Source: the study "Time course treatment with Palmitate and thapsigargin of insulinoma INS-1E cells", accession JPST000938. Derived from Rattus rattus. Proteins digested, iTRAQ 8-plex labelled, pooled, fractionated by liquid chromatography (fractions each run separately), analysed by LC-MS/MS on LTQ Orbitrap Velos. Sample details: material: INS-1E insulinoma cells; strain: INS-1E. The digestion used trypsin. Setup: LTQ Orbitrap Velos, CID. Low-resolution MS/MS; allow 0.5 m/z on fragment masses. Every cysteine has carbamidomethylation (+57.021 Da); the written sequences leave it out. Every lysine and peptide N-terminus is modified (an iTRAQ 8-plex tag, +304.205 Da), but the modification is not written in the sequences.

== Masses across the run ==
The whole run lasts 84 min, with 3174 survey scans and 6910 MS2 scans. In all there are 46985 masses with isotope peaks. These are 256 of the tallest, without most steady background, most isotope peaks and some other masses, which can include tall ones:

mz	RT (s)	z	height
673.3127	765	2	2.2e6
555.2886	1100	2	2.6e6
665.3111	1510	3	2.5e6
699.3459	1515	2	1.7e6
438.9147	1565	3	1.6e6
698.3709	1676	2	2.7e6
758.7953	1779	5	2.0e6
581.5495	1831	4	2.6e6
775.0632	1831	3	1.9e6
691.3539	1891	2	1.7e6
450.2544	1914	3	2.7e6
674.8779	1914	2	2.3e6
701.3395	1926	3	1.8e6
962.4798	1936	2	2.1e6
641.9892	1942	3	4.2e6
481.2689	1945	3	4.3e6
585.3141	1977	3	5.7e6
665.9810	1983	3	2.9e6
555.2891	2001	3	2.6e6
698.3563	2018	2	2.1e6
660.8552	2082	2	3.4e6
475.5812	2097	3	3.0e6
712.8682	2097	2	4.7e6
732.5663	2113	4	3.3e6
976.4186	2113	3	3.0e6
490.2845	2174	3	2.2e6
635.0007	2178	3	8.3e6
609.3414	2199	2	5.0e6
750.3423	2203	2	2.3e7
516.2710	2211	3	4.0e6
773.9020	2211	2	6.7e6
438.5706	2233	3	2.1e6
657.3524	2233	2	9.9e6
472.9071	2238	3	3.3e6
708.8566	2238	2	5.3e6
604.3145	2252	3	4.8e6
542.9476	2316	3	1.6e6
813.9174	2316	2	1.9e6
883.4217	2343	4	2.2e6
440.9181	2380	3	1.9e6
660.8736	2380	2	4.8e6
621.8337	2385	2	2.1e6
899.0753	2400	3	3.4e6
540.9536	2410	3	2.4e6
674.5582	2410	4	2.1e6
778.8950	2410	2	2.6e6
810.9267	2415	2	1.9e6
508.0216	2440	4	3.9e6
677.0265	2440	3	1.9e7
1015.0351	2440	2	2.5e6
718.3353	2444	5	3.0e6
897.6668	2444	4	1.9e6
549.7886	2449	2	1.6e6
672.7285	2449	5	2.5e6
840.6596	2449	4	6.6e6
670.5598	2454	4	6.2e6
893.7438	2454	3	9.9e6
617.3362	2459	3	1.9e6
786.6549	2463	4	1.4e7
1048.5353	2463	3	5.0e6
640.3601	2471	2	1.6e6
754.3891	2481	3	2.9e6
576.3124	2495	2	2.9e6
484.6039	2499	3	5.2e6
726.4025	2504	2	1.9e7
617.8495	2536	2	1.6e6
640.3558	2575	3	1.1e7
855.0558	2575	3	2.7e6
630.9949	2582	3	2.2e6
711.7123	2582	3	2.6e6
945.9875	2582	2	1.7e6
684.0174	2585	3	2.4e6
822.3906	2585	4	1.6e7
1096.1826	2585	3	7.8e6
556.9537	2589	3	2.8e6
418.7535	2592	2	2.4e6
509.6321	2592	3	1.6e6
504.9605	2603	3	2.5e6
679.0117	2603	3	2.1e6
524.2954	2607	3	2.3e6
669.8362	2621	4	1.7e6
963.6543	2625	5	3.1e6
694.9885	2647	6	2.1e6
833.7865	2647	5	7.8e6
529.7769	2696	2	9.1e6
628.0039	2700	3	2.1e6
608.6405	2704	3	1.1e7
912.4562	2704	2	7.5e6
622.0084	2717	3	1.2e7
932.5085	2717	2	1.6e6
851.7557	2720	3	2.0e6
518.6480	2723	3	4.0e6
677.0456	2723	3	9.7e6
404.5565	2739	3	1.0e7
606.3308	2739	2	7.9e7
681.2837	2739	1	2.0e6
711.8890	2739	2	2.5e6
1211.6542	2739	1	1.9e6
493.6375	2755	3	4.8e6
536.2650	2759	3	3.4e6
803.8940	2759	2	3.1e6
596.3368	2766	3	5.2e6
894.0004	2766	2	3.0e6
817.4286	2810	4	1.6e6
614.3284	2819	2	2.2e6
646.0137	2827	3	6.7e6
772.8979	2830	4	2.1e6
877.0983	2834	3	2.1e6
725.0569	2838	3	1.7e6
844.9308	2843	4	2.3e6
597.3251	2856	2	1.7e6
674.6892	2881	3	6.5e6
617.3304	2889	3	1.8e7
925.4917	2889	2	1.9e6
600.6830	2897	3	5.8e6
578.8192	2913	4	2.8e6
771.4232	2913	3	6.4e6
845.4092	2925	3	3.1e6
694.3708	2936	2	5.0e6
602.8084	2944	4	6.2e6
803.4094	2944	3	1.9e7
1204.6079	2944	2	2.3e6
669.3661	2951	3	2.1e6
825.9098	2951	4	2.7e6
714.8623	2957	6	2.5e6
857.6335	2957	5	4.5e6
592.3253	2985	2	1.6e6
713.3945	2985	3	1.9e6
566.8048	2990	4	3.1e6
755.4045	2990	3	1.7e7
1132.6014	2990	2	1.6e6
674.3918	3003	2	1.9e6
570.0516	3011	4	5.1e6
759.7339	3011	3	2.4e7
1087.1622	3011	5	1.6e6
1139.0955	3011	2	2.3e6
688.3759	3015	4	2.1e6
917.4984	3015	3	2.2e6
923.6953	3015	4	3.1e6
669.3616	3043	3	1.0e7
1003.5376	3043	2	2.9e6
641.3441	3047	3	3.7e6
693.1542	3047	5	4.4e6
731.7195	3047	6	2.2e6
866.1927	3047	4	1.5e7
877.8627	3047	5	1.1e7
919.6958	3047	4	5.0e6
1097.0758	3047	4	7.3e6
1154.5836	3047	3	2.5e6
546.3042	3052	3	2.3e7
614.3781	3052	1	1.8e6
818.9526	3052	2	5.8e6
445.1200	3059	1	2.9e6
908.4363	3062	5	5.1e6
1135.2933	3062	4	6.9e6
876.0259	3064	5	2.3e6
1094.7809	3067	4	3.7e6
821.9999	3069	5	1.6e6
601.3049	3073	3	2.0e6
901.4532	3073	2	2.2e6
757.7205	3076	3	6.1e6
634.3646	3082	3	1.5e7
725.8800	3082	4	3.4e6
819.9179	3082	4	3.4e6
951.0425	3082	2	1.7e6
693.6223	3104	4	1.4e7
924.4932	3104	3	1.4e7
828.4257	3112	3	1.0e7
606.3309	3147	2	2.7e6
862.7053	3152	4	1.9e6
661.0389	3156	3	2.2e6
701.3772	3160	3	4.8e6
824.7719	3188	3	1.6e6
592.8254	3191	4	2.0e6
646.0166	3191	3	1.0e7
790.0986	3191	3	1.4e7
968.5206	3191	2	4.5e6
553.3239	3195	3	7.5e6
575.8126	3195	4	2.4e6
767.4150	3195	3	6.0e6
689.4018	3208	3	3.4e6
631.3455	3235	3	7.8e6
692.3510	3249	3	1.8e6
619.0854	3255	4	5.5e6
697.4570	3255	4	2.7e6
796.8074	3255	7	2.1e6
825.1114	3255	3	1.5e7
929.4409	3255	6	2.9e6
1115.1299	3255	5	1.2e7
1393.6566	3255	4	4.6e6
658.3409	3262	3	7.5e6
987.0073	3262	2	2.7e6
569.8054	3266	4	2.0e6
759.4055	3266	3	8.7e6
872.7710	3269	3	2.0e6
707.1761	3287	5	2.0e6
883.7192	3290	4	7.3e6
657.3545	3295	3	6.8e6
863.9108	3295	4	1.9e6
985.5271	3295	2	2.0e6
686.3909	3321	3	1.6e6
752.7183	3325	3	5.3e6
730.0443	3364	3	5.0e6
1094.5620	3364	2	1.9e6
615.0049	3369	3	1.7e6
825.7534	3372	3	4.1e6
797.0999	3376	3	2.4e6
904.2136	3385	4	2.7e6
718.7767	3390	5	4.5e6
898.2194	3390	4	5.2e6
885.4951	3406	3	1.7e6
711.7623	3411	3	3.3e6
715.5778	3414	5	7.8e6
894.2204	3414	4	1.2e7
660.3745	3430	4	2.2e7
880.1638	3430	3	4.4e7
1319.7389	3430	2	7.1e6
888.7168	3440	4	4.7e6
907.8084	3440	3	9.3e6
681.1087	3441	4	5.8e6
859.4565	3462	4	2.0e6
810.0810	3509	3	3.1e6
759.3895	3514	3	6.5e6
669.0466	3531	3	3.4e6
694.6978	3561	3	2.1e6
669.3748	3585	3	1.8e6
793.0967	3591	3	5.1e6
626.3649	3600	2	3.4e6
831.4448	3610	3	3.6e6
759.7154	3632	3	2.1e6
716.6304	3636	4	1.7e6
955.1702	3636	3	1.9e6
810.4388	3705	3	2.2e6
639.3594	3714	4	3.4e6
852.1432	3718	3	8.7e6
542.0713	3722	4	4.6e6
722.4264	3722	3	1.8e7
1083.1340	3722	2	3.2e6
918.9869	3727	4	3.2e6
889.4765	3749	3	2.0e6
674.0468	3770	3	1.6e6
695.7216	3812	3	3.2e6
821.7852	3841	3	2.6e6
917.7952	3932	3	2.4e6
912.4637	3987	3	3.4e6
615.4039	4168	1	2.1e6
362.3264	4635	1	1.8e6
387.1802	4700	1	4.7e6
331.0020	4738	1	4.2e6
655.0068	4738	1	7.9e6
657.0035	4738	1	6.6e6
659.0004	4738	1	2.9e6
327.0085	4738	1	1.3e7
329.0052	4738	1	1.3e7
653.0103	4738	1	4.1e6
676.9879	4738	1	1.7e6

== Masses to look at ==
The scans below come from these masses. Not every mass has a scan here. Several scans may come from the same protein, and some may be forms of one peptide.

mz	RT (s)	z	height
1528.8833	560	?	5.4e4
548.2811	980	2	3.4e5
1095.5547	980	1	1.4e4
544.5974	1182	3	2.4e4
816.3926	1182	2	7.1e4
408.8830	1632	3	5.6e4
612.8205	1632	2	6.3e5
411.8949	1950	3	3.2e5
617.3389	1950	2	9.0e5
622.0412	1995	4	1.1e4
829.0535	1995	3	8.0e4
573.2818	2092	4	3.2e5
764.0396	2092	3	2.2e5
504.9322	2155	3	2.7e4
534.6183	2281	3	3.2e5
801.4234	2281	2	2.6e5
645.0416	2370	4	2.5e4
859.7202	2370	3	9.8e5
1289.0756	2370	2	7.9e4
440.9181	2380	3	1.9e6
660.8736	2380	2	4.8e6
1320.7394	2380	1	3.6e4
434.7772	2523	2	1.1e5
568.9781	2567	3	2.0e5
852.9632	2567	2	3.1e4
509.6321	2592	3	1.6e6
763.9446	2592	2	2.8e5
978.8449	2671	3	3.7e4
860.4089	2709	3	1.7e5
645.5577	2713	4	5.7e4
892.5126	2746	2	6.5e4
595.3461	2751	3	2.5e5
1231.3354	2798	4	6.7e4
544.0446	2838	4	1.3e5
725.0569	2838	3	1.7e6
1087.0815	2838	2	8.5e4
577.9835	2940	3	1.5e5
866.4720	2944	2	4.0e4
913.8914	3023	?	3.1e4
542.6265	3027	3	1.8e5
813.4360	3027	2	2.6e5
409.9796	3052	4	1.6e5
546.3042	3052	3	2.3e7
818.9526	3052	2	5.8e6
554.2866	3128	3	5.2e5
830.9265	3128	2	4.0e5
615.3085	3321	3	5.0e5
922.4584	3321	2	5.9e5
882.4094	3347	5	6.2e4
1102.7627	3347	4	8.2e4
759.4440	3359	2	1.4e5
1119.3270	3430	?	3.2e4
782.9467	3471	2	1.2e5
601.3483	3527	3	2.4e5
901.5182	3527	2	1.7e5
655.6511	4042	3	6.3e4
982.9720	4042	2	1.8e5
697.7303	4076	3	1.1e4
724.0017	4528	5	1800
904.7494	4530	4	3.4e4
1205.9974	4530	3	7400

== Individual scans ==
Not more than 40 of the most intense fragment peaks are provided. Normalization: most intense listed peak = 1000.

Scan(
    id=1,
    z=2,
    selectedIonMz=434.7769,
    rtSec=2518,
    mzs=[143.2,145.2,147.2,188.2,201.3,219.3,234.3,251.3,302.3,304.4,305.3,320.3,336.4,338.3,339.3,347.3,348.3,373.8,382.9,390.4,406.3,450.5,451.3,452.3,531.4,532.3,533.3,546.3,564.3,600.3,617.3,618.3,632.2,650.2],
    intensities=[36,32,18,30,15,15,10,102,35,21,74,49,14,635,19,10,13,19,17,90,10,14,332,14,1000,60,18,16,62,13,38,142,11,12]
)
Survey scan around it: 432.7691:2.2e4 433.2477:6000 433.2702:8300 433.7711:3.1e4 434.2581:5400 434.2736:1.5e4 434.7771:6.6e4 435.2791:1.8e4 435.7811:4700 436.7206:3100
Shortlist: unidentified

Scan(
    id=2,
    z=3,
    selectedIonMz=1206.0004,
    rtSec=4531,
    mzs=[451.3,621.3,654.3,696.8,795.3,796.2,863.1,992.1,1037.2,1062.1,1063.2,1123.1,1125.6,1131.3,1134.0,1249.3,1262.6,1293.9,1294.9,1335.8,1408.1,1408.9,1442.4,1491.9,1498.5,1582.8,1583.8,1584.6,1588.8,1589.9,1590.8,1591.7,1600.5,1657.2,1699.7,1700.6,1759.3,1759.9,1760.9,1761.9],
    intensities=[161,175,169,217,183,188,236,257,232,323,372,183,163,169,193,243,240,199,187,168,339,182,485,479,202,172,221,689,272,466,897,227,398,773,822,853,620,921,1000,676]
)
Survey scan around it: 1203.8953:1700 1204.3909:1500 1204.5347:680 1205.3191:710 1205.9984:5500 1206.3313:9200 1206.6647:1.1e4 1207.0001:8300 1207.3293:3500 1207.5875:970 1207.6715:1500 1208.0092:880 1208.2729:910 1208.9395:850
Shortlist:
- TQDVEYM[Oxidation]FGVVGIPVTEIALAAQELGIK 90%
Fragment ions: y1 at 451.3, b11 at 1589.9, b11++ at 795.3, b25++ at 1498.5, y3 or a3 at 621.3, y14 or b13 at 1759.9

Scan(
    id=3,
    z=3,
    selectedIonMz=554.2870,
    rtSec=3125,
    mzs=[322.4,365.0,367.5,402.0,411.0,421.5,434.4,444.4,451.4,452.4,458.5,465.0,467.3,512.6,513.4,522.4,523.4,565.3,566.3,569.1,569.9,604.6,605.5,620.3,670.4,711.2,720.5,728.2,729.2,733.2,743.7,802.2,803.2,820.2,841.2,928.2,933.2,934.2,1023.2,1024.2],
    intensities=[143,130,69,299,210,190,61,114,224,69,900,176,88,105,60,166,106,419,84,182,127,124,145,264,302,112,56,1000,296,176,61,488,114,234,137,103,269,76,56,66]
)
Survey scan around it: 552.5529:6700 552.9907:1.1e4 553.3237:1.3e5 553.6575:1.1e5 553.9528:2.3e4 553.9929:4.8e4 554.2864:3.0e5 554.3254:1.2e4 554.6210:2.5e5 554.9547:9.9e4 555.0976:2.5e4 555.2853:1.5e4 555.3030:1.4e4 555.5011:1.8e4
Shortlist:
- EADLSLYNEFR 99%
Fragment ions: y4 at 565.3, y5 at 728.2, y5++ at 365.0, y6 at 841.2, y6++ at 421.5, y7 at 928.2, y7++ at 465.0, b3 at 620.3, b4 at 733.2, b5 at 820.2, b5++ at 411.0, b6 at 933.2, b6++ at 467.3, b9++ at 670.4, b10++ at 743.7, y5-NH3 at 711.2, b5-H2O at 802.2, b6-H2O++ at 458.5, y4 M+1 at 566.3, y5 M+1 at 729.2, b5-H2O M+1 at 803.2, b6 M+1 at 934.2

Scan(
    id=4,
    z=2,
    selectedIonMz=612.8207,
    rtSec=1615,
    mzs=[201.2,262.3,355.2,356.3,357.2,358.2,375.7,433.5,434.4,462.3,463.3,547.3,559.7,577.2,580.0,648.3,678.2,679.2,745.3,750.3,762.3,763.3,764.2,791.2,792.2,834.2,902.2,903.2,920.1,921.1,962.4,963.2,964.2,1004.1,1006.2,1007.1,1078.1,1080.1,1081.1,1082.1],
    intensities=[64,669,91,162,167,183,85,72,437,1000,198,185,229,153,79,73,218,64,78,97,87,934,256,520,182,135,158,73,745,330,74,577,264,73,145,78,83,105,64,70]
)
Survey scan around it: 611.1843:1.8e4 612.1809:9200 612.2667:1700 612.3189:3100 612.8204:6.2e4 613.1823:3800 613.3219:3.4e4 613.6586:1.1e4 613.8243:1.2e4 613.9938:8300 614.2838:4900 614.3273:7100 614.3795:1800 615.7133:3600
Shortlist:
- ELTDAESR 99%
Fragment ions: y2 at 262.3, y4 at 462.3, y5 at 577.2, y6 at 678.2, y7 at 791.2, b1 at 434.4, b2 at 547.3, b3 at 648.3, b4 at 763.3, b5 at 834.2, b6 at 963.2, b4-H2O at 745.3, y4 M+1 at 463.3, y6 M+1 at 679.2, b4 M+1 at 764.2, y7 M+1 at 792.2, b6 M+1 at 964.2

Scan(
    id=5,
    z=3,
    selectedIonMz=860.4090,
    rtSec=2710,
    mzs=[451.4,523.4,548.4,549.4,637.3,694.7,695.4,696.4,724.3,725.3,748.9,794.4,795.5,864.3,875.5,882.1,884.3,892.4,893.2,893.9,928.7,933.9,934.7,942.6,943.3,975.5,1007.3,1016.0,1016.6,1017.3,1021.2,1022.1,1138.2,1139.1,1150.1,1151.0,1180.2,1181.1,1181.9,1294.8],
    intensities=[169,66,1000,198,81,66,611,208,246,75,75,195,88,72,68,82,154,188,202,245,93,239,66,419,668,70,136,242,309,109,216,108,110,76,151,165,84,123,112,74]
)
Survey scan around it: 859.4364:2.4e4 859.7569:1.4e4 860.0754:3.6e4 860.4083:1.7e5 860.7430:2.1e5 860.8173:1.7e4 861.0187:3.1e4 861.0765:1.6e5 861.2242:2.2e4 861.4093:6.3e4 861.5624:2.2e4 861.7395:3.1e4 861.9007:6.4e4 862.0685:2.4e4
Shortlist:
- W[Dioxidation]NSPAEEGSSDCEVFPK 90%
Fragment ions: y1 at 451.4, y2 at 548.4, y3 at 695.4, y4 at 794.4, y14++ at 928.7, b1 at 523.4, b2 at 637.3, b3 at 724.3, b5 at 892.4, b11++ at 748.9, b13++ at 893.2, b14++ at 943.3, b15++ at 1016.6, b5-NH3 at 875.5, b13-H2O++ at 884.3, b14-H2O++ at 933.9, y2 M+1 at 549.4, b3 M+1 at 725.3, y4 M+1 at 795.5

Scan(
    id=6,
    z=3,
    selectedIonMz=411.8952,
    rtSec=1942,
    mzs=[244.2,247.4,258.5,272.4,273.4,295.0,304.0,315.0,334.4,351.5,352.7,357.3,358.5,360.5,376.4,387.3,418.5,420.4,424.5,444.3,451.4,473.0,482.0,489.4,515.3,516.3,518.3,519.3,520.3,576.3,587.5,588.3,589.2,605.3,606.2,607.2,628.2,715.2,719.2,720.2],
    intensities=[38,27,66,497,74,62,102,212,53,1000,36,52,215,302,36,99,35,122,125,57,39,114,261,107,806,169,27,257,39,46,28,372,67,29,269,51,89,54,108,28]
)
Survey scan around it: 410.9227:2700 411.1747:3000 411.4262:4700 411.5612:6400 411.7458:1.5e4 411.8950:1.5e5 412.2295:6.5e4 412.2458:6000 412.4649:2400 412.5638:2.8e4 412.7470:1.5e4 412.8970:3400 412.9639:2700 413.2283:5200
Shortlist:
- DVSLQDPR 99%
Fragment ions: y2 at 272.4, y3 at 387.3, y4 at 515.3, y5 at 628.2, y5++ at 315.0, y6++ at 358.5, b1 at 420.4, b2 at 519.3, b3 at 606.2, b4++ at 360.5, b5++ at 424.5, b6++ at 482.0, b3-H2O at 588.3, b4-H2O++ at 351.5, b6-H2O++ at 473.0, y4 M+1 at 516.3, b2 M+1 at 520.3, b3-H2O M+1 at 589.2, b3 M+1 at 607.2

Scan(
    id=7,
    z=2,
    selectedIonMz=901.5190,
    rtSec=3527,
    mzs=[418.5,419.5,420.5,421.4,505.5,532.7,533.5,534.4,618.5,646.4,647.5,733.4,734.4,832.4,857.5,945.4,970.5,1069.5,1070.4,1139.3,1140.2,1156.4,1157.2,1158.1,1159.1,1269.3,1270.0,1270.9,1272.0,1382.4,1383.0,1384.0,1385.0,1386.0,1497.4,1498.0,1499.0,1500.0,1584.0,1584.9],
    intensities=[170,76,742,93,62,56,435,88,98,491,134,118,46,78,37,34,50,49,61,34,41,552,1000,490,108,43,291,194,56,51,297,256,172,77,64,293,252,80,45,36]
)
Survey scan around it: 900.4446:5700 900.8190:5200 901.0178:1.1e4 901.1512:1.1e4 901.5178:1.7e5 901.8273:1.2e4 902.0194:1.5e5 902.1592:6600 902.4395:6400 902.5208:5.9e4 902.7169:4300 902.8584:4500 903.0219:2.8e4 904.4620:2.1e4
Shortlist:
- DILPNLVSLDVSGR 99%
Fragment ions: y4 at 418.5, y7 at 733.4, y13 at 1383.0, b1 at 420.5, b5 at 857.5, a2 at 505.5, a3 at 618.5, y5 or b2 at 533.5, y6 or b3 at 646.4, b9 or y12 at 1270.0, b1 M+1 at 421.4, y7 M+1 at 734.4, y13 M+1 at 1384.0

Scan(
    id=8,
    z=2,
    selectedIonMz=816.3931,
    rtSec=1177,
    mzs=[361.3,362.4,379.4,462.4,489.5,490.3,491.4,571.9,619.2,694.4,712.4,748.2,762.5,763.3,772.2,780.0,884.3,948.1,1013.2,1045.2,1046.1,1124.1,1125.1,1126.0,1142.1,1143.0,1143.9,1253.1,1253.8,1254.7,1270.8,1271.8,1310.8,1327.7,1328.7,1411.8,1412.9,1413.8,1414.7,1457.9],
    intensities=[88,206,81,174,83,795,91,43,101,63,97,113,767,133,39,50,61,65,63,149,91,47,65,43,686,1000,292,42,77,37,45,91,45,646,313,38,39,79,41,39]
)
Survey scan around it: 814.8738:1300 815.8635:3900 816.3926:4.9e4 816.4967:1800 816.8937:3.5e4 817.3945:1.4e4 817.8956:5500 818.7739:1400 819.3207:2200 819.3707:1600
Shortlist:
- GQPPAEEEEGER 99%
Fragment ions: y3 at 361.3, y5 at 619.2, y6 at 748.2, y10++ at 571.9, y11 at 1270.8, b1 at 362.4, b9 at 1271.8, b11 at 1457.9, b10-H2O at 1310.8, a2 at 462.4, y4 or b2 at 490.3, y10 or b8 at 1143.0

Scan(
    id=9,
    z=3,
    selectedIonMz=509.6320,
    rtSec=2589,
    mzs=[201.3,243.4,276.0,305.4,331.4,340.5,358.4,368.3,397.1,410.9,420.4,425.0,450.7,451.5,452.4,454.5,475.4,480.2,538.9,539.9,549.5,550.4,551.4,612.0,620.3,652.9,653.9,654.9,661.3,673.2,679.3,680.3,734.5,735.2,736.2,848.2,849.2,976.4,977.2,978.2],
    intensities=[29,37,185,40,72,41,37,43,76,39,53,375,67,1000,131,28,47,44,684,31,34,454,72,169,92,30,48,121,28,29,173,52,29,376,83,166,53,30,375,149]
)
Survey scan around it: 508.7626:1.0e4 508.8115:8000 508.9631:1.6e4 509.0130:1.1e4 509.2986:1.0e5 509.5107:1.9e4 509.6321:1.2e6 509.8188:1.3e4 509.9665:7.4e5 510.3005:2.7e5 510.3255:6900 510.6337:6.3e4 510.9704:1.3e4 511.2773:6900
Shortlist:
- DSLDIEVK 99%
Fragment ions: y1 at 451.5, y2 at 550.4, y2++ at 276.0, y3 at 679.3, y5++ at 454.5, b3 at 620.3, b4 at 735.2, b4++ at 368.3, b5 at 848.2, b5++ at 425.0, b6 at 977.2, b7++ at 538.9, y3-H2O at 661.3, b6-H2O++ at 480.2, y1 M+1 at 452.4, y2 M+1 at 551.4, y3 M+1 at 680.3, b4 M+1 at 736.2, b5 M+1 at 849.2, b6 M+1 at 978.2

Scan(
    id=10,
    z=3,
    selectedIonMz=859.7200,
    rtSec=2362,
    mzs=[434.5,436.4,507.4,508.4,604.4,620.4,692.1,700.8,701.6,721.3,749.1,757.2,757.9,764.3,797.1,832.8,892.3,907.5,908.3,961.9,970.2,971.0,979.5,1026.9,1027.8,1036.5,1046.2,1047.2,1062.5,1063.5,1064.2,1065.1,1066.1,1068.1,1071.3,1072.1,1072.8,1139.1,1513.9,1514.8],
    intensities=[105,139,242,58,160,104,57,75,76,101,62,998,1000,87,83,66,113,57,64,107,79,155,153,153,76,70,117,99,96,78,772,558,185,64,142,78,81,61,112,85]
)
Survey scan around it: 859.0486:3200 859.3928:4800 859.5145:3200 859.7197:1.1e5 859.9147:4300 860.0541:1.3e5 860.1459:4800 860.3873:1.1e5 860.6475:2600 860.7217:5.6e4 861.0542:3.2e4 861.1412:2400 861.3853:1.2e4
Shortlist:
- EGICGSCAM[Oxidation]NIN[Deamidated]GGNTLACTR 85%
- EGICGSCAM[Oxidation]NINGGN[Deamidated]TLACTR 5%
Fragment ions for the leading candidate: y3 at 436.4, y4 at 507.4, y5 at 620.4, y6 at 721.3, y8 at 892.3, y17++ at 907.5, y20++ at 1072.8, b1 at 434.5, b3 at 604.4, b4 at 764.3, b6 at 908.3, b10++ at 700.8, b11 at 1513.9, b11++ at 757.2, b16++ at 979.5, b10-H2O++ at 692.1, b17-H2O++ at 1026.9, b18-H2O++ at 1062.5, y4 M+1 at 508.4, b11 M+1 at 1514.8

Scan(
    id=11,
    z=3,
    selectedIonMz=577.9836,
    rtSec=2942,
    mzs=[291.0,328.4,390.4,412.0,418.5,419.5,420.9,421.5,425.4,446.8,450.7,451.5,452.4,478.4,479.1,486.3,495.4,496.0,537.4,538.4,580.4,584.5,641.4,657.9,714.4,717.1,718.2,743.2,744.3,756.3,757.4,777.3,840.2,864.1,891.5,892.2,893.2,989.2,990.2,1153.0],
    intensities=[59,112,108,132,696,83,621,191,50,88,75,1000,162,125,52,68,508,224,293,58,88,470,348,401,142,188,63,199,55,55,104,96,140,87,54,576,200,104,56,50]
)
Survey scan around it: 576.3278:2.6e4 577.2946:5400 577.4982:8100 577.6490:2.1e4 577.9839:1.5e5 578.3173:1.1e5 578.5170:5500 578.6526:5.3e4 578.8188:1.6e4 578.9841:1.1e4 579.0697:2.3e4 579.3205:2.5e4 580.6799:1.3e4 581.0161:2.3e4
Shortlist:
- LFPDDPYEK 99%
Fragment ions: y1 at 451.5, y2 at 580.4, y3 at 743.2, y4 at 840.2, y4++ at 420.9, y5++ at 478.4, y7++ at 584.5, y8++ at 657.9, b4 at 777.3, b5 at 892.2, b5++ at 446.8, b6 at 989.2, b6++ at 495.4, b8++ at 641.4, b6-H2O++ at 486.3, y4-NH3++ or y4-H2O++ at 412.0, y1 M+1 at 452.4, y3 M+1 at 744.3, b5 M+1 at 893.2, b6 M+1 at 990.2

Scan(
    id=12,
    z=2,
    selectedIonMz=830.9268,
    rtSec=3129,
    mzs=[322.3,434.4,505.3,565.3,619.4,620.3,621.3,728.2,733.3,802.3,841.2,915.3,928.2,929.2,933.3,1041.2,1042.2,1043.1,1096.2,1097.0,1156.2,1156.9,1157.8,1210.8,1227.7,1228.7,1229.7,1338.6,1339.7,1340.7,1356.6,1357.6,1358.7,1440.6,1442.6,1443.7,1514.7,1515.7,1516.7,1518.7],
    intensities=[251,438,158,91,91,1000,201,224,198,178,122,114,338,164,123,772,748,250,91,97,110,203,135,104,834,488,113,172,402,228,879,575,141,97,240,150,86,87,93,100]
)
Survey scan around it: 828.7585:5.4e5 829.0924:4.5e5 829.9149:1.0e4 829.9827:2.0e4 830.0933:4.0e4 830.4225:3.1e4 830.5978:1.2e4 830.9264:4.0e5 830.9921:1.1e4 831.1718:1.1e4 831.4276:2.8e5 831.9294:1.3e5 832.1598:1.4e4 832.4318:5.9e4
The same neutral mass as scan 3, in a different charge state and at about the same time. Recurring here: that scan's b3, b4, b6, y4, y5, y6 and y7.
Shortlist:
- EADLSLYNEFR 99%
Fragment ions: y2 at 322.3, y4 at 565.3, y5 at 728.2, y6 at 841.2, y7 at 928.2, y8 at 1041.2, y10 at 1227.7, b1 at 434.4, b2 at 505.3, b3 at 620.3, b4 at 733.3, b6 at 933.3, b8 at 1210.8, b9 at 1339.7, b3 M+1 at 621.3, y7 M+1 at 929.2, y10 M+1 at 1228.7, b9 M+1 at 1340.7

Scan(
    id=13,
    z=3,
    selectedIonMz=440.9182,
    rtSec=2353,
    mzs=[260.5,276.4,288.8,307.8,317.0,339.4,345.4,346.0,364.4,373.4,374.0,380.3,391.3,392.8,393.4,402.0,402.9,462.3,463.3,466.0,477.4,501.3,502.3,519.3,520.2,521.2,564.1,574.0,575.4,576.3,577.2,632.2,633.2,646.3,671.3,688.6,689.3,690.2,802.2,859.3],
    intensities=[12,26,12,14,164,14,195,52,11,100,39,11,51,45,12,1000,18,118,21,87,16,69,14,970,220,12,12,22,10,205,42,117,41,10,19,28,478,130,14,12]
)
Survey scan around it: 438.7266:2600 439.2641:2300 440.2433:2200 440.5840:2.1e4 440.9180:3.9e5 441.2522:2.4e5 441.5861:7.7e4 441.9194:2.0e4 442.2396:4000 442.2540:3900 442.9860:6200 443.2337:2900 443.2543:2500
Shortlist:
- DGVILGADTR 95%
Fragment ions: y2 at 276.4, y3 at 391.3, y4 at 462.3, y5 at 519.3, y6 at 632.2, y6++ at 317.0, y7++ at 373.4, b3 at 576.3, b4 at 689.3, b4++ at 345.4, b5++ at 402.0, b7++ at 466.0, b9++ at 574.0, y5-H2O at 501.3, b5-H2O++ at 392.8, y4 M+1 at 463.3, y5-H2O M+1 at 502.3, y5 M+1 at 520.2, b3 M+1 at 577.2, y6 M+1 at 633.2, b4 M+1 at 690.2

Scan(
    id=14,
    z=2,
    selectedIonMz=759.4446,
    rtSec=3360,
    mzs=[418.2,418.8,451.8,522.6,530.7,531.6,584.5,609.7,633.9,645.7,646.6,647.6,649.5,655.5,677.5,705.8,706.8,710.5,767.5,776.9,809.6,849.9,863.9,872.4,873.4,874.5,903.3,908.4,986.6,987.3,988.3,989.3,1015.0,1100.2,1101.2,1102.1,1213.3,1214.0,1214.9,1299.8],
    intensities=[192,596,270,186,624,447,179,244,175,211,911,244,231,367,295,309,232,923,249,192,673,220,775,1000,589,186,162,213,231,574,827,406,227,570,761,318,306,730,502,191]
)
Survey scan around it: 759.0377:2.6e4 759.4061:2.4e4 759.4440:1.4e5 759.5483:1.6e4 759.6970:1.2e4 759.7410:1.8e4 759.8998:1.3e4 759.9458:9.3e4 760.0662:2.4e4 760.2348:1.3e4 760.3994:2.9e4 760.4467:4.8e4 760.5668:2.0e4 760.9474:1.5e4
Shortlist:
- LIDVQDELIR 95%
Fragment ions: y7 at 872.4, y8 at 987.3, y9 at 1100.2, b1 at 418.2, b6 at 988.3, b6 M+1 at 989.3

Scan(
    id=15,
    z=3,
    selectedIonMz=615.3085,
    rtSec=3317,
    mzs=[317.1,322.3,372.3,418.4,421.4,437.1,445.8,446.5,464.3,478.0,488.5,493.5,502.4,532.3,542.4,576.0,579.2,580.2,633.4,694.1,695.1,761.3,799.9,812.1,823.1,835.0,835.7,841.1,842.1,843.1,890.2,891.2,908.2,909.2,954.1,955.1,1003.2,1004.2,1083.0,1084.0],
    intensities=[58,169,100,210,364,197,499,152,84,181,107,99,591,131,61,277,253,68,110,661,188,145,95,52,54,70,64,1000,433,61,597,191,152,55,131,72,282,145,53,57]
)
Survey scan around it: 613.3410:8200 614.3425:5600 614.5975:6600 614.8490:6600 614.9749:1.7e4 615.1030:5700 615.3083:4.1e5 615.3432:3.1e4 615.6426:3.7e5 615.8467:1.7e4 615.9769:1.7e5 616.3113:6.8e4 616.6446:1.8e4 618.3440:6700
Shortlist:
- LNTQEIFDDW[Dioxidation]AR 90%
Fragment ions: y3 at 464.3, y4 at 579.2, y5 at 694.1, y6 at 841.1, y6++ at 421.4, y7 at 954.1, y7++ at 478.0, y8++ at 542.4, b2 at 532.3, b3++ at 317.1, b4 at 761.3, b5 at 890.2, b6 at 1003.2, b6++ at 502.4, b7++ at 576.0, b10++ at 799.9, b11++ at 835.7, b8++ or b3 at 633.4, y4 M+1 at 580.2, y5 M+1 at 695.1, y6 M+1 at 842.1, b5 M+1 at 891.2, y7 M+1 at 955.1, b6 M+1 at 1004.2

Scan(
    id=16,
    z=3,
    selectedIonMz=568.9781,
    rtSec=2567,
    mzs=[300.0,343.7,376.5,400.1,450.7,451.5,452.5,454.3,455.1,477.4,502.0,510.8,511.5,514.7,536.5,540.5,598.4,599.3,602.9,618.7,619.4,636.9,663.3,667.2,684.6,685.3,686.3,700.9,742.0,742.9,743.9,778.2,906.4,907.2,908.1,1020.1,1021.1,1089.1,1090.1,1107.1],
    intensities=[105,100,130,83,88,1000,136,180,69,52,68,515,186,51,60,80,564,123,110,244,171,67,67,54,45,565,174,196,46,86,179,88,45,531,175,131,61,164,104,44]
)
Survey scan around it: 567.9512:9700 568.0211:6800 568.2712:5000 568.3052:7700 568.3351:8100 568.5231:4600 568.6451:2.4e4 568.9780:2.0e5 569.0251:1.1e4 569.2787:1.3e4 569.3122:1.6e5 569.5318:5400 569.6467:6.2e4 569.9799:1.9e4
Shortlist:
- ATADDELSFK 99%
Fragment ions: y1 at 451.5, y2 at 598.4, y3 at 685.3, y4++ at 400.1, b2 at 477.4, b4 at 663.3, b5 at 778.2, b6 at 907.2, b6++ at 454.3, b7++ at 510.8, y3-H2O at 667.2, b9-H2O++ at 618.7, y1 M+1 at 452.5, y2 M+1 at 599.3, y3 M+1 at 686.3, b6 M+1 at 908.1

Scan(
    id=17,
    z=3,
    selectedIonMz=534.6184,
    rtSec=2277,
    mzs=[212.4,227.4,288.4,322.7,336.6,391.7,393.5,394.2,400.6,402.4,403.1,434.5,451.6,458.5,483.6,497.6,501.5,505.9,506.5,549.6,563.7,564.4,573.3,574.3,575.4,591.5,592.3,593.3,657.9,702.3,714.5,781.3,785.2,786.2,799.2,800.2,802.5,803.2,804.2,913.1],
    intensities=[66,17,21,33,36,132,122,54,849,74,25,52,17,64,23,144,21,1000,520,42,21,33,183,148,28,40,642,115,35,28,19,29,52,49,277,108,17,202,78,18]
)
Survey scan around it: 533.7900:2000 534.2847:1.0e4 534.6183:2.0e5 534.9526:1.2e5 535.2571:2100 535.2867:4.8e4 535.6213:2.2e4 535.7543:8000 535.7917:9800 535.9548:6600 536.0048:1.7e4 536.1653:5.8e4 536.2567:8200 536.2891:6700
Shortlist:
- EASPNPEDGIIR 99%
Fragment ions: y5 at 573.3, y6 at 702.3, y7 at 799.2, y7++ at 400.6, y9++ at 505.9, y10++ at 549.6, b3 at 592.3, b5 at 803.2, b10++ at 657.9, b8-H2O++ at 563.7, y7-NH3++ or y7-H2O++ at 391.7, b3 M+1 at 593.3, y7 M+1 at 800.2, b5 M+1 at 804.2

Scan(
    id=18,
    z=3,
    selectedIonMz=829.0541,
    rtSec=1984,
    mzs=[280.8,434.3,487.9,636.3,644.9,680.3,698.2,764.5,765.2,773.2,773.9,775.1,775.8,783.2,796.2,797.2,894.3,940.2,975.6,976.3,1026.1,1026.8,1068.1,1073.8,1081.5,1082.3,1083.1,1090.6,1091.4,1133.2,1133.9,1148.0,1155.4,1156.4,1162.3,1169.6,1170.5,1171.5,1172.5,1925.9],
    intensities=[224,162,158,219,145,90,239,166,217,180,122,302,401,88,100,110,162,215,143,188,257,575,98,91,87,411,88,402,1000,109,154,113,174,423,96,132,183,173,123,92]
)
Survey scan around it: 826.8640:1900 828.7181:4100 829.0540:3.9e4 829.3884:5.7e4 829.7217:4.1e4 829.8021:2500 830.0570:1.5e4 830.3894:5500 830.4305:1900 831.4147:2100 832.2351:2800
Shortlist:
- ETYIEQEQGENANDRNDR 99%
Fragment ions: y4++ at 280.8, y8++ at 487.9, y11++ at 644.9, y13++ at 773.2, y15++ at 894.3, y16++ at 976.3, y17++ at 1026.8, b1 at 434.3, b3 at 698.2, b5 at 940.2, b14 at 1925.9, b17++ at 1156.4, y13-H2O++ at 764.5, b3-H2O at 680.3, a7 at 1169.6, y11-NH3++ or y11-H2O++ at 636.3

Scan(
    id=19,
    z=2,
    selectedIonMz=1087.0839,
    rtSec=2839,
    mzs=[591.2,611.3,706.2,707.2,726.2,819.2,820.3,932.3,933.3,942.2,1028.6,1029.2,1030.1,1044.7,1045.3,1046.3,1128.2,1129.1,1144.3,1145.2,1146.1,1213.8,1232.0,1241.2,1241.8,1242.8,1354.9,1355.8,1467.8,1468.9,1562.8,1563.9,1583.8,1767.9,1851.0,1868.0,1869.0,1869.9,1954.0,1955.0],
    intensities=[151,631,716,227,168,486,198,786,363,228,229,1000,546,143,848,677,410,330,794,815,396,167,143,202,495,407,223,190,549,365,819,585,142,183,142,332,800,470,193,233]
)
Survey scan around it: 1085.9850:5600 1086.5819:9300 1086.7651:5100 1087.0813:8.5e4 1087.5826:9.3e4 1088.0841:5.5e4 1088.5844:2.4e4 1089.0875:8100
Shortlist:
- TGQDLLLVSSEDCK 99%
Fragment ions: y2 at 611.3, y3 at 726.2, y5 at 942.2, y6 at 1029.2, y7 at 1128.2, y8 at 1241.8, y10 at 1467.8, y13 at 1767.9, b3 at 591.2, b4 at 706.2, b5 at 819.2, b6 at 932.3, b7 at 1045.3, b8 at 1144.3, b12 at 1562.8, b7-NH3 at 1028.6, b4 M+1 at 707.2, b5 M+1 at 820.3, b6 M+1 at 933.3, y6 M+1 at 1030.1, b7 M+1 at 1046.3, y7 M+1 at 1129.1, y8 M+1 at 1242.8, y10 M+1 at 1468.9, b12 M+1 at 1563.9

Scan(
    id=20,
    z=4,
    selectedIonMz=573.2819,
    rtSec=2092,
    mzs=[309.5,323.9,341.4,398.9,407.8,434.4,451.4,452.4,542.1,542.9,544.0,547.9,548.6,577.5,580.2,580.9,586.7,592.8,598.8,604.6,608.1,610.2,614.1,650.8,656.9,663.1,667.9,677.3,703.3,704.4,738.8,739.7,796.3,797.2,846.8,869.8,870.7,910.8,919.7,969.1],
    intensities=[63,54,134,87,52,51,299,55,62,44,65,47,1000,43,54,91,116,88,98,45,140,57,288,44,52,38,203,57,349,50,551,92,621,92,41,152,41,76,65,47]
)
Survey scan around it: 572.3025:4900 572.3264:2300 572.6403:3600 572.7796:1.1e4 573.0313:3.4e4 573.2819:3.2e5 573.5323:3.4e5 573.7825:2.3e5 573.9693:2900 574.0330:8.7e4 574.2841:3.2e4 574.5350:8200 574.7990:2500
Shortlist:
- EDQYEHLDAADM[Oxidation]TK 99%
Fragment ions: y1 at 451.4, y4++ at 407.8, y8++ at 592.8, b3 at 677.3, b7++ at 610.2, b8++ at 667.9, b9++ at 703.3, b10++ at 738.8, b11++ at 796.3, b12++ at 869.8, y1 M+1 at 452.4

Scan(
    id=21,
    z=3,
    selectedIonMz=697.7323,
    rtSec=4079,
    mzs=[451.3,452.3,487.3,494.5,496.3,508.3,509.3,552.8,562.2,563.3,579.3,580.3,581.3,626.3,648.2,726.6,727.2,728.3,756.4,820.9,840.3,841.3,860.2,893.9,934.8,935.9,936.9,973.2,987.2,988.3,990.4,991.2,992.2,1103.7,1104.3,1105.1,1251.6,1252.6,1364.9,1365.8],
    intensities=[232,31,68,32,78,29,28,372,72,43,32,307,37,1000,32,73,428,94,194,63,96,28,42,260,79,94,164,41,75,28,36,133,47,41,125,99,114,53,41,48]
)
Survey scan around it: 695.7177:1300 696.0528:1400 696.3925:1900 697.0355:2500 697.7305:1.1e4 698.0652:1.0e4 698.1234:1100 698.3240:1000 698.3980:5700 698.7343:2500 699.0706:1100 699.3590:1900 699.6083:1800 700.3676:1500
Shortlist:
- EELDSILFLFEK 99%
Fragment ions: y1 at 451.3, y2 at 580.3, y3 at 727.2, y4 at 840.3, y5 at 987.2, b6 at 991.2, b6++ at 496.3, b7 at 1104.3, b7++ at 552.8, b8 at 1251.6, b8++ at 626.3, y2-H2O at 562.2, b5-H2O at 860.2, b6-H2O++ at 487.3, a3 at 648.2, y1 M+1 at 452.3, y2 M+1 at 581.3, y3 M+1 at 728.3, y4 M+1 at 841.3, y5 M+1 at 988.3, b6 M+1 at 992.2, b7 M+1 at 1105.1, b8 M+1 at 1252.6

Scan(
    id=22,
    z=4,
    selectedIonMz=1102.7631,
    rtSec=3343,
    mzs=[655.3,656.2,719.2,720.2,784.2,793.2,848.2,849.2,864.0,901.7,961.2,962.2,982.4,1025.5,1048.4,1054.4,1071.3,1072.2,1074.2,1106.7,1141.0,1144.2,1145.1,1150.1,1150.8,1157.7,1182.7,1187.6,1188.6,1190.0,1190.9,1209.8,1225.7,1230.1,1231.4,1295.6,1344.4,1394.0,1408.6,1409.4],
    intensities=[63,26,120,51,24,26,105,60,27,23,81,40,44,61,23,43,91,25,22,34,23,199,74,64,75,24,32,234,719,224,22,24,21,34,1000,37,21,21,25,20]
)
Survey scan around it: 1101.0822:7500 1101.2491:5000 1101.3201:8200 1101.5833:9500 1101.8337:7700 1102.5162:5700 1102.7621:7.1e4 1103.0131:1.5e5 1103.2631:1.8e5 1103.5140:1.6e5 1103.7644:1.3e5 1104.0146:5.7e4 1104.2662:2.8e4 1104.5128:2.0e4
Shortlist:
- TQQFFDEAELHHQQM[Oxidation]ADPDLLEESSSLLEPNEM[Oxidation]GR 90%
Fragment ions: y6 at 719.2, y7 at 848.2, y8 at 961.2, b6 at 1071.3, b17++ at 1188.6, b28+++ at 1187.6, y11-NH3 at 1231.4, y10-NH3 or b27-NH3+++ at 1144.2, y6 M+1 at 720.2, y7 M+1 at 849.2, y8 M+1 at 962.2, b6 M+1 at 1072.2

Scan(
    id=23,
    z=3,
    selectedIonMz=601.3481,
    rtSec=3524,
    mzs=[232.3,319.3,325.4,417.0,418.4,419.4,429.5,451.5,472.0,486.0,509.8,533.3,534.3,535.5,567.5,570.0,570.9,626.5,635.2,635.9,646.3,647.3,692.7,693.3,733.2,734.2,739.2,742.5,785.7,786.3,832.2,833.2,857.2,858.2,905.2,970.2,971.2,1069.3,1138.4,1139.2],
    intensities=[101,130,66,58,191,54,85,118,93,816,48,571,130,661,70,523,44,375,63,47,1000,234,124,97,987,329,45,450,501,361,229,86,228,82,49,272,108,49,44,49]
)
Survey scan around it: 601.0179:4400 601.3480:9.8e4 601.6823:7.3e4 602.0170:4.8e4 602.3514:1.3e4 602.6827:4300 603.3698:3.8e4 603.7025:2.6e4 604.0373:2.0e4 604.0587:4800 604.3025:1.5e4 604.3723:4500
The same neutral mass as scan 7, at another charge and at about the same time. The peaks in common include that scan's b5, y4 and y7.
Shortlist:
- DILPNLVSLDVSGR 99%
Fragment ions: y2 at 232.3, y3 at 319.3, y4 at 418.4, y7 at 733.2, y8 at 832.2, y8++ at 417.0, b5 at 857.2, b5++ at 429.5, b6++ at 486.0, b7++ at 535.5, b10++ at 692.7, b11++ at 742.5, b12++ at 785.7, y5 or b2 at 533.3, b8-H2O++ or y11-H2O++ at 570.0, b9-H2O++ or y12-H2O++ at 626.5, y6 or b3 at 646.3, y4 M+1 at 419.4, y7 M+1 at 734.2, y8 M+1 at 833.2, b5 M+1 at 858.2

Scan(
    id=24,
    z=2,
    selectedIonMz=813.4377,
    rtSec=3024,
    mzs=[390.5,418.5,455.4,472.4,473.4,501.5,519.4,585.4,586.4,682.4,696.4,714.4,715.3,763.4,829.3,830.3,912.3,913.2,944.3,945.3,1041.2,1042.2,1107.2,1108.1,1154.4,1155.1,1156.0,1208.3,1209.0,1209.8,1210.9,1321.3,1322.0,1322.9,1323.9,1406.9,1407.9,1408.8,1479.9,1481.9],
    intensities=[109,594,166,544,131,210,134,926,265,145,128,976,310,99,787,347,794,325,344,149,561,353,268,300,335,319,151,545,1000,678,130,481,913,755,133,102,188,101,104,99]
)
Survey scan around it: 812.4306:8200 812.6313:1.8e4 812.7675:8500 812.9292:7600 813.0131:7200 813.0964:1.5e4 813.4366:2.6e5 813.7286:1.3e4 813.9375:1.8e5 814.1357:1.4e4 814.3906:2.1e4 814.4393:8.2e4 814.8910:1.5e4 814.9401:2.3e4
Shortlist:
- LTYDDEIPSLR 99%
Fragment ions: y5 at 585.4, y6 at 714.4, y7 at 829.3, y8 at 944.3, y9 at 1107.2, y10 at 1208.3, b2 at 519.4, b3 at 682.4, b5 at 912.3, b6 at 1041.2, b7 at 1154.4, y4 or y8++ at 472.4, y5 M+1 at 586.4, y6 M+1 at 715.3, y7 M+1 at 830.3, b5 M+1 at 913.2, y8 M+1 at 945.3, b6 M+1 at 1042.2

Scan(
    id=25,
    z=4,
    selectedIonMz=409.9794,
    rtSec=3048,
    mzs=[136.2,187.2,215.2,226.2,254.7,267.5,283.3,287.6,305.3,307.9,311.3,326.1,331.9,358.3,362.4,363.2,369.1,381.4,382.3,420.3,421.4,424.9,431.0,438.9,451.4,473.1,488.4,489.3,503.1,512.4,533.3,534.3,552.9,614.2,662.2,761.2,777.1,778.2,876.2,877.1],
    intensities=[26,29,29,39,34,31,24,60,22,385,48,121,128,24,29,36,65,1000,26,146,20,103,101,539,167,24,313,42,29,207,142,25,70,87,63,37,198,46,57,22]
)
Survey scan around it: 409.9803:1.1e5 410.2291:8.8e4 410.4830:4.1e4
Shortlist:
- DIEDVFYK 99%
Fragment ions: y1 at 451.4, y1++ at 226.2, y2 at 614.2, y2++ at 307.9, y3 at 761.2, y3++ at 381.4, y4++ at 431.0, y5++ at 488.4, y6++ at 552.9, b1 at 420.3, b2 at 533.3, b3 at 662.2, b3++ at 331.9, b4 at 777.1, b5 at 876.2, b5++ at 438.9, b6++ at 512.4, b6-H2O++ at 503.1, b1 M+1 at 421.4, b2 M+1 at 534.3, b4 M+1 at 778.2, b5 M+1 at 877.1

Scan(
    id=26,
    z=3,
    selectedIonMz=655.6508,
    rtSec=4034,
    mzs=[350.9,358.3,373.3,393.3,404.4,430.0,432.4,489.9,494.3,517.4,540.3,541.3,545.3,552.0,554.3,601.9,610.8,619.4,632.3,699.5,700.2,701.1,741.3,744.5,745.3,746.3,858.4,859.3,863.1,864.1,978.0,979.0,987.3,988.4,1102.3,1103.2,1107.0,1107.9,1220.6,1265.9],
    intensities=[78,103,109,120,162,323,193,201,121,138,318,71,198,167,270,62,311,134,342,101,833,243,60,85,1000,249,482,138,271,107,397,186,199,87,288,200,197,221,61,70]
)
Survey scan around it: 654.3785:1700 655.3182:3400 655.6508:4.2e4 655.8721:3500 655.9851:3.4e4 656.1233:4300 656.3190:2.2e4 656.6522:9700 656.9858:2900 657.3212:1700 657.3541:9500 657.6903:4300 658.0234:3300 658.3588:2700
Shortlist:
- VLDILEDYCM[Oxidation]W[Dioxidation]R 90%
Fragment ions: y3 at 540.3, y4 at 700.2, y4++ at 350.9, y5 at 863.1, y6 at 978.0, y6++ at 489.9, y7 at 1107.0, y7++ at 554.3, y8 at 1220.6, y8++ at 610.8, b2 at 517.4, b3 at 632.3, b4 at 745.3, b4++ at 373.3, b5 at 858.4, b6 at 987.3, b6++ at 494.3, b7 at 1102.3, b7++ at 552.0, y3 M+1 at 541.3, y4 M+1 at 701.1, b4 M+1 at 746.3, b5 M+1 at 859.3, y5 M+1 at 864.1, y6 M+1 at 979.0, b6 M+1 at 988.4, b7 M+1 at 1103.2

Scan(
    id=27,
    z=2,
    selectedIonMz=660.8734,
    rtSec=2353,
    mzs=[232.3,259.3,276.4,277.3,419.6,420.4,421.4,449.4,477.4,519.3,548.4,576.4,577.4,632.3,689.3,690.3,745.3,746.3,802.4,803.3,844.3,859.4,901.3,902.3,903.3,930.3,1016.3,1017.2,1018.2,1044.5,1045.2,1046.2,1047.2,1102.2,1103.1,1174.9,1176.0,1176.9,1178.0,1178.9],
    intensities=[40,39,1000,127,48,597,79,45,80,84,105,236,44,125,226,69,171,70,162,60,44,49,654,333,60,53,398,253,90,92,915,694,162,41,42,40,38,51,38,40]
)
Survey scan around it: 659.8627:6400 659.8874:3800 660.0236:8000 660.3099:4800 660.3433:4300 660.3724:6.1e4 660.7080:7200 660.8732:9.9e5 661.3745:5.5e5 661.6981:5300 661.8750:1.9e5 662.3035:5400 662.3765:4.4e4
Same neutral mass as scan 13, at another charge and at about the same time. The peaks in common include that scan's b3, b4, y2, y5 and y6.
Shortlist:
- DGVILGADTR 99%
Fragment ions: y2 at 276.4, y5 at 519.3, y6 at 632.3, y7 at 745.3, y8 at 844.3, y9 at 901.3, b1 at 420.4, b2 at 477.4, b3 at 576.4, b4 at 689.3, b5 at 802.4, b6 at 859.4, a2 at 449.4, a3 at 548.4, b1 M+1 at 421.4, b3 M+1 at 577.4, b4 M+1 at 690.3, y7 M+1 at 746.3, b5 M+1 at 803.3, y9 M+1 at 902.3

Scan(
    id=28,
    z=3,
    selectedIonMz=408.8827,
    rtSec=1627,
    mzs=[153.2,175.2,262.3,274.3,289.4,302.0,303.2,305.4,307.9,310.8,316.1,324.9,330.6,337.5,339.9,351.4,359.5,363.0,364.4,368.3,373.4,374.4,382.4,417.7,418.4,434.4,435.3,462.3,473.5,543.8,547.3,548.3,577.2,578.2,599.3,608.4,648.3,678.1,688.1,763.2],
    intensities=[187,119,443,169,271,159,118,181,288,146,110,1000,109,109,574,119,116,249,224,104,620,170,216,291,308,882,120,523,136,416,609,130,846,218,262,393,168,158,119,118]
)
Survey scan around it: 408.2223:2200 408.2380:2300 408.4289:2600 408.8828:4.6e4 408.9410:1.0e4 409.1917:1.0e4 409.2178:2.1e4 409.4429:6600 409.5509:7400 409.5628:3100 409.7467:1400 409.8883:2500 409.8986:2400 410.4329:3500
The same neutral mass as scan 4, in a different charge state and at about the same time. Shared peaks include scan 4's b1, b2, b3, y2, y4 and y5.
Shortlist:
- ELTDAESR 99%
Fragment ions: y1 at 175.2, y2 at 262.3, y4 at 462.3, y5 at 577.2, y5++ at 289.4, y6++ at 339.9, b1 at 434.4, b2 at 547.3, b3 at 648.3, b4++ at 382.4, b5++ at 417.7, b4-H2O++ at 373.4, b6-H2O++ at 473.5, b1 M+1 at 435.3, b2 M+1 at 548.3, y5 M+1 at 578.2

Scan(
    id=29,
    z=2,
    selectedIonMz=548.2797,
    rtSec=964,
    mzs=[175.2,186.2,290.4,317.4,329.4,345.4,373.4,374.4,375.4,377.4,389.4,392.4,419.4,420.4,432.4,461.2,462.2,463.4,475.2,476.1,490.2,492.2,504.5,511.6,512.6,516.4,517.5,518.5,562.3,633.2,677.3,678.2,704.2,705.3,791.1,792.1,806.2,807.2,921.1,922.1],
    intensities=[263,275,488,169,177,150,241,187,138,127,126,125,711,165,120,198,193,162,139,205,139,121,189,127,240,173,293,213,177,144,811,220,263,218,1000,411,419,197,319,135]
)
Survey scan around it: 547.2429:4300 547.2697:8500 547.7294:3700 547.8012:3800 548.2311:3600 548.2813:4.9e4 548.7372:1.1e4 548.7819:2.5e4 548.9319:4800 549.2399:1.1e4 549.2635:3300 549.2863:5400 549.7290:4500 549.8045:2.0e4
Shortlist:
- SAVDEDR 95%
Fragment ions: y1 at 175.2, y2 at 290.4, y3 at 419.4, y5 at 633.2, y5++ at 317.4, y6 at 704.2, b1 at 392.4, b3 at 562.3, b4 at 677.3, b5 at 806.2, b6 at 921.1, y3 M+1 at 420.4, b4 M+1 at 678.2, b5 M+1 at 807.2, b6 M+1 at 922.1

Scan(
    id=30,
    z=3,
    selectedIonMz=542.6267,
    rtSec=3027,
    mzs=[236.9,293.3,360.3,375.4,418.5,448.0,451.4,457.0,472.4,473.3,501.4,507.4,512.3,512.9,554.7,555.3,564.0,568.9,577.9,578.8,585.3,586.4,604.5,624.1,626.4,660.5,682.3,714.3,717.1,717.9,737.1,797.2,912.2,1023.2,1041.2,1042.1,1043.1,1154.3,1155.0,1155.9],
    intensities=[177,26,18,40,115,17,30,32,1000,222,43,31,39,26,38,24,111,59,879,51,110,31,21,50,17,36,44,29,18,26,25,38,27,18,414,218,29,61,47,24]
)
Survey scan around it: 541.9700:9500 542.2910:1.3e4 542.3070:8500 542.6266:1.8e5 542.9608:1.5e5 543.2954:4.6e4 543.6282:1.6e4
The same neutral mass as scan 24, in a different charge state and at about the same time. The peaks in common include that scan's b3, b6, y5 and y6.
Shortlist:
- LTYDDEIPSLR 99%
Fragment ions: y4 at 472.4, y4++ at 236.9, y5 at 585.3, y5++ at 293.3, y6 at 714.3, b1 at 418.5, b3 at 682.3, b4 at 797.2, b5++ at 457.0, b6 at 1041.2, b7++ at 577.9, b2-H2O at 501.4, b6-H2O++ at 512.3, b7-H2O++ at 568.9, y4 M+1 at 473.3, y5 M+1 at 586.4, b6 M+1 at 1042.1

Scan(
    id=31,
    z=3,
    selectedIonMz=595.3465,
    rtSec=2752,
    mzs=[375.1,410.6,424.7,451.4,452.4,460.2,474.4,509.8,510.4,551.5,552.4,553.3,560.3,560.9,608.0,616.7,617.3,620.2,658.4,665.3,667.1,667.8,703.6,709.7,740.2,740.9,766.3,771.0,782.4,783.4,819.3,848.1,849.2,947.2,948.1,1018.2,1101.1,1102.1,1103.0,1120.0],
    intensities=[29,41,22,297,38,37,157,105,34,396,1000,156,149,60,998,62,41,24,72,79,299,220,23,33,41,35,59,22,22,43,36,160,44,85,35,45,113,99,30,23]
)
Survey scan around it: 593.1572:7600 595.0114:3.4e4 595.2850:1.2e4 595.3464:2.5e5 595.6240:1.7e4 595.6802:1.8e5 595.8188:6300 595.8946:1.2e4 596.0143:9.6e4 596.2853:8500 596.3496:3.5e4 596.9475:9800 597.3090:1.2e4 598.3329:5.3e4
Shortlist:
- EADLDVATITK 99%
Fragment ions: y1 at 451.4, y2 at 552.4, y3 at 665.3, y4 at 766.3, b3 at 620.2, b5 at 848.1, b5++ at 424.7, b6 at 947.2, b6++ at 474.4, b7 at 1018.2, b7++ at 509.8, b8++ at 560.3, b9++ at 616.7, y5-H2O at 819.3, b8-H2O++ at 551.5, b9-H2O++ at 608.0, y1 M+1 at 452.4, y2 M+1 at 553.3, b5 M+1 at 849.2, b6 M+1 at 948.1

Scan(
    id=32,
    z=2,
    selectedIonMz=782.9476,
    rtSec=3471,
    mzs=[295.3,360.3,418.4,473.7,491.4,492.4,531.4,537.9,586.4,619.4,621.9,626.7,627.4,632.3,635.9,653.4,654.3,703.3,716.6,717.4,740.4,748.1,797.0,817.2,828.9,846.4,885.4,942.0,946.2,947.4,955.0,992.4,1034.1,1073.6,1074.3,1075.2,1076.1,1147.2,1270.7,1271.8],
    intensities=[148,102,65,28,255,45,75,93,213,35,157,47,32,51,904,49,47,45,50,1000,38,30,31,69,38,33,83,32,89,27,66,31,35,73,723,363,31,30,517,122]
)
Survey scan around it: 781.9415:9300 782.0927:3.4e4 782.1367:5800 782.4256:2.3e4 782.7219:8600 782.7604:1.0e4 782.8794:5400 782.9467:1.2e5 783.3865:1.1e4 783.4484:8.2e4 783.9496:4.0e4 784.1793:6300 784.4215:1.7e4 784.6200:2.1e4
Shortlist:
- LLTGQEQPVYL 99%
Fragment ions: y2 at 295.3, y4 at 491.4, y5 at 619.4, b1 at 418.4, b2 at 531.4, b3 at 632.3, b9 at 1270.7, y4 M+1 at 492.4, b9 M+1 at 1271.8

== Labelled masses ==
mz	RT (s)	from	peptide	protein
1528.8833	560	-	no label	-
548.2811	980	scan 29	SAVDEDR	Cul2
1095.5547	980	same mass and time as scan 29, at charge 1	SAVDEDR	Cul2
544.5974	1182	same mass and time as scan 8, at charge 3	GQPPAEEEEGER	Zc3h4
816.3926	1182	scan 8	GQPPAEEEEGER	Zc3h4
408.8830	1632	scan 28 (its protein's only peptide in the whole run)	ELTDAESR	Tfeb (rests on one peptide)
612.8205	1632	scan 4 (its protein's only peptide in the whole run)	ELTDAESR	Tfeb (rests on one peptide)
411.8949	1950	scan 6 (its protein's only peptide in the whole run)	DVSLQDPR	Map4k2 (rests on one peptide)
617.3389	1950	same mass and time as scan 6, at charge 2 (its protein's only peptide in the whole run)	DVSLQDPR	Map4k2 (rests on one peptide)
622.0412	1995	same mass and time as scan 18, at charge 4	ETYIEQEQGENANDRNDR	Dis3
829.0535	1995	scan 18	ETYIEQEQGENANDRNDR	Dis3
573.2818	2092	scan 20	EDQYEHLDAADM[Oxidation]TK	Hspa4
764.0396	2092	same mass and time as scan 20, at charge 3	EDQYEHLDAADM[Oxidation]TK	Hspa4
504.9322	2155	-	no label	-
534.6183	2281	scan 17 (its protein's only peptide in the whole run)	EASPNPEDGIIR	Plxnb2 (rests on one peptide)
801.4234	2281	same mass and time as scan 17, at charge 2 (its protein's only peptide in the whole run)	EASPNPEDGIIR	Plxnb2 (rests on one peptide)
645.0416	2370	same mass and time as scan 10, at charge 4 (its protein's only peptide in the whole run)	EGICGSCAM[Oxidation]NIN[Deamidated]GGNTLACTR (site uncertain)	Sdhb (rests on one peptide)
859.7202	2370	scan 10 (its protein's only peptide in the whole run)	EGICGSCAM[Oxidation]NIN[Deamidated]GGNTLACTR (site uncertain)	Sdhb (rests on one peptide)
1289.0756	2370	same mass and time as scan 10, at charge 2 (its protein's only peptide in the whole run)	EGICGSCAM[Oxidation]NIN[Deamidated]GGNTLACTR (site uncertain)	Sdhb (rests on one peptide)
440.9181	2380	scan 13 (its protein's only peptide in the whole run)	DGVILGADTR	Psmb10 (rests on one peptide)
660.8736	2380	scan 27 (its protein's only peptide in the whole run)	DGVILGADTR	Psmb10 (rests on one peptide)
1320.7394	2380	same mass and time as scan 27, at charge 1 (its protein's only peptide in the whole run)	DGVILGADTR	Psmb10 (rests on one peptide)
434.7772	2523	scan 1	no label	-
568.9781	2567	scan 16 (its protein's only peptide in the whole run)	ATADDELSFK	Grb2 (rests on one peptide)
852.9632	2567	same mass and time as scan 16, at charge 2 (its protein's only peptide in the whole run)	ATADDELSFK	Grb2 (rests on one peptide)
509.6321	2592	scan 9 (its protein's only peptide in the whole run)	DSLDIEVK	Sh3gl1 (rests on one peptide)
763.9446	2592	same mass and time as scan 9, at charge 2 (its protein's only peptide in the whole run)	DSLDIEVK	Sh3gl1 (rests on one peptide)
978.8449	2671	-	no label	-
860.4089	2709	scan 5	W[Dioxidation]NSPAEEGSSDCEVFPK	Hspa4
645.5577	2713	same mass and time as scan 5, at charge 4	W[Dioxidation]NSPAEEGSSDCEVFPK	Hspa4
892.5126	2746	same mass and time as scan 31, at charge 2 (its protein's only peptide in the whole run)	EADLDVATITK	Nup107 (rests on one peptide)
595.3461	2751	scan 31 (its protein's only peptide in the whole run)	EADLDVATITK	Nup107 (rests on one peptide)
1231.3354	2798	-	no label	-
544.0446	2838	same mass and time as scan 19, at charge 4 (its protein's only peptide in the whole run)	TGQDLLLVSSEDCK	Fam234a (rests on one peptide)
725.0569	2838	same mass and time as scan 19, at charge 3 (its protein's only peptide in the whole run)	TGQDLLLVSSEDCK	Fam234a (rests on one peptide)
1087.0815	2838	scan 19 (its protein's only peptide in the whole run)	TGQDLLLVSSEDCK	Fam234a (rests on one peptide)
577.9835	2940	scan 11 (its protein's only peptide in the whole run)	LFPDDPYEK	Gsto1 (rests on one peptide)
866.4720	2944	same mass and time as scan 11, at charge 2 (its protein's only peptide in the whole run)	LFPDDPYEK	Gsto1 (rests on one peptide)
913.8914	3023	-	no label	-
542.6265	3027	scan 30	LTYDDEIPSLR	Dis3
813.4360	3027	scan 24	LTYDDEIPSLR	Dis3
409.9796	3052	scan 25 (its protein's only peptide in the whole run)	DIEDVFYK	Srsf1 (rests on one peptide)
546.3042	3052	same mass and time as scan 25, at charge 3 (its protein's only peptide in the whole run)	DIEDVFYK	Srsf1 (rests on one peptide)
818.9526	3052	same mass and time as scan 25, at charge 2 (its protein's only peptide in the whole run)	DIEDVFYK	Srsf1 (rests on one peptide)
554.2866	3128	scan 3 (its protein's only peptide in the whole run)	EADLSLYNEFR	Rab3ip (rests on one peptide)
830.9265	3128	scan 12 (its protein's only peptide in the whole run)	EADLSLYNEFR	Rab3ip (rests on one peptide)
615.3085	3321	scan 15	LNTQEIFDDW[Dioxidation]AR	Dync1h1
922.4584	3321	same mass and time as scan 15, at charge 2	LNTQEIFDDW[Dioxidation]AR	Dync1h1
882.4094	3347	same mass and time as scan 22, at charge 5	TQQFFDEAELHHQQM[Oxidation]ADPDLLEESSSLLEPNEM[Oxidation]GR	Atp6v0a1
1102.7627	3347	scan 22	TQQFFDEAELHHQQM[Oxidation]ADPDLLEESSSLLEPNEM[Oxidation]GR	Atp6v0a1
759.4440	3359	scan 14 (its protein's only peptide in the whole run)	LIDVQDELIR	Cenpu (rests on one peptide)
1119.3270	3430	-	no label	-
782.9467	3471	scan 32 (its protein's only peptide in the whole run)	LLTGQEQPVYL	Apba3 (rests on one peptide)
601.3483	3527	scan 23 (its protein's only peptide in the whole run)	DILPNLVSLDVSGR	Zyg11b (rests on one peptide)
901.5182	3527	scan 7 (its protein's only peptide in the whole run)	DILPNLVSLDVSGR	Zyg11b (rests on one peptide)
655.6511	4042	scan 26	VLDILEDYCM[Oxidation]W[Dioxidation]R	Smarca5
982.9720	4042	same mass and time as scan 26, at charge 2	VLDILEDYCM[Oxidation]W[Dioxidation]R	Smarca5
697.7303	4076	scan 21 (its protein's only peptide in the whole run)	EELDSILFLFEK	Ralgapa2 (rests on one peptide)
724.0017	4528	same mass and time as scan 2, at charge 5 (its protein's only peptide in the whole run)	TQDVEYM[Oxidation]FGVVGIPVTEIALAAQELGIK	Hacl1 (rests on one peptide)
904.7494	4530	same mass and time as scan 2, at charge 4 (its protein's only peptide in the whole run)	TQDVEYM[Oxidation]FGVVGIPVTEIALAAQELGIK	Hacl1 (rests on one peptide)
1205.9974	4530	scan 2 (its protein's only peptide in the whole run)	TQDVEYM[Oxidation]FGVVGIPVTEIALAAQELGIK	Hacl1 (rests on one peptide)

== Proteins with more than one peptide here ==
- Scans 5 and 20: 2 peptides of Heat shock 70 kDa protein 4 (Hspa4, O88600, Rattus norvegicus). These scans cover residues 406-422 and 720-733 of its 840 residues.
- Scans 18, 24 and 30: 2 peptides of DIS3 homolog, exosome endoribonuclease and 3'-5' exoribonuclease (Dis3, F7EPZ4, Rattus norvegicus). These scans cover residues 199-216 and 953-963 of its 1026 residues.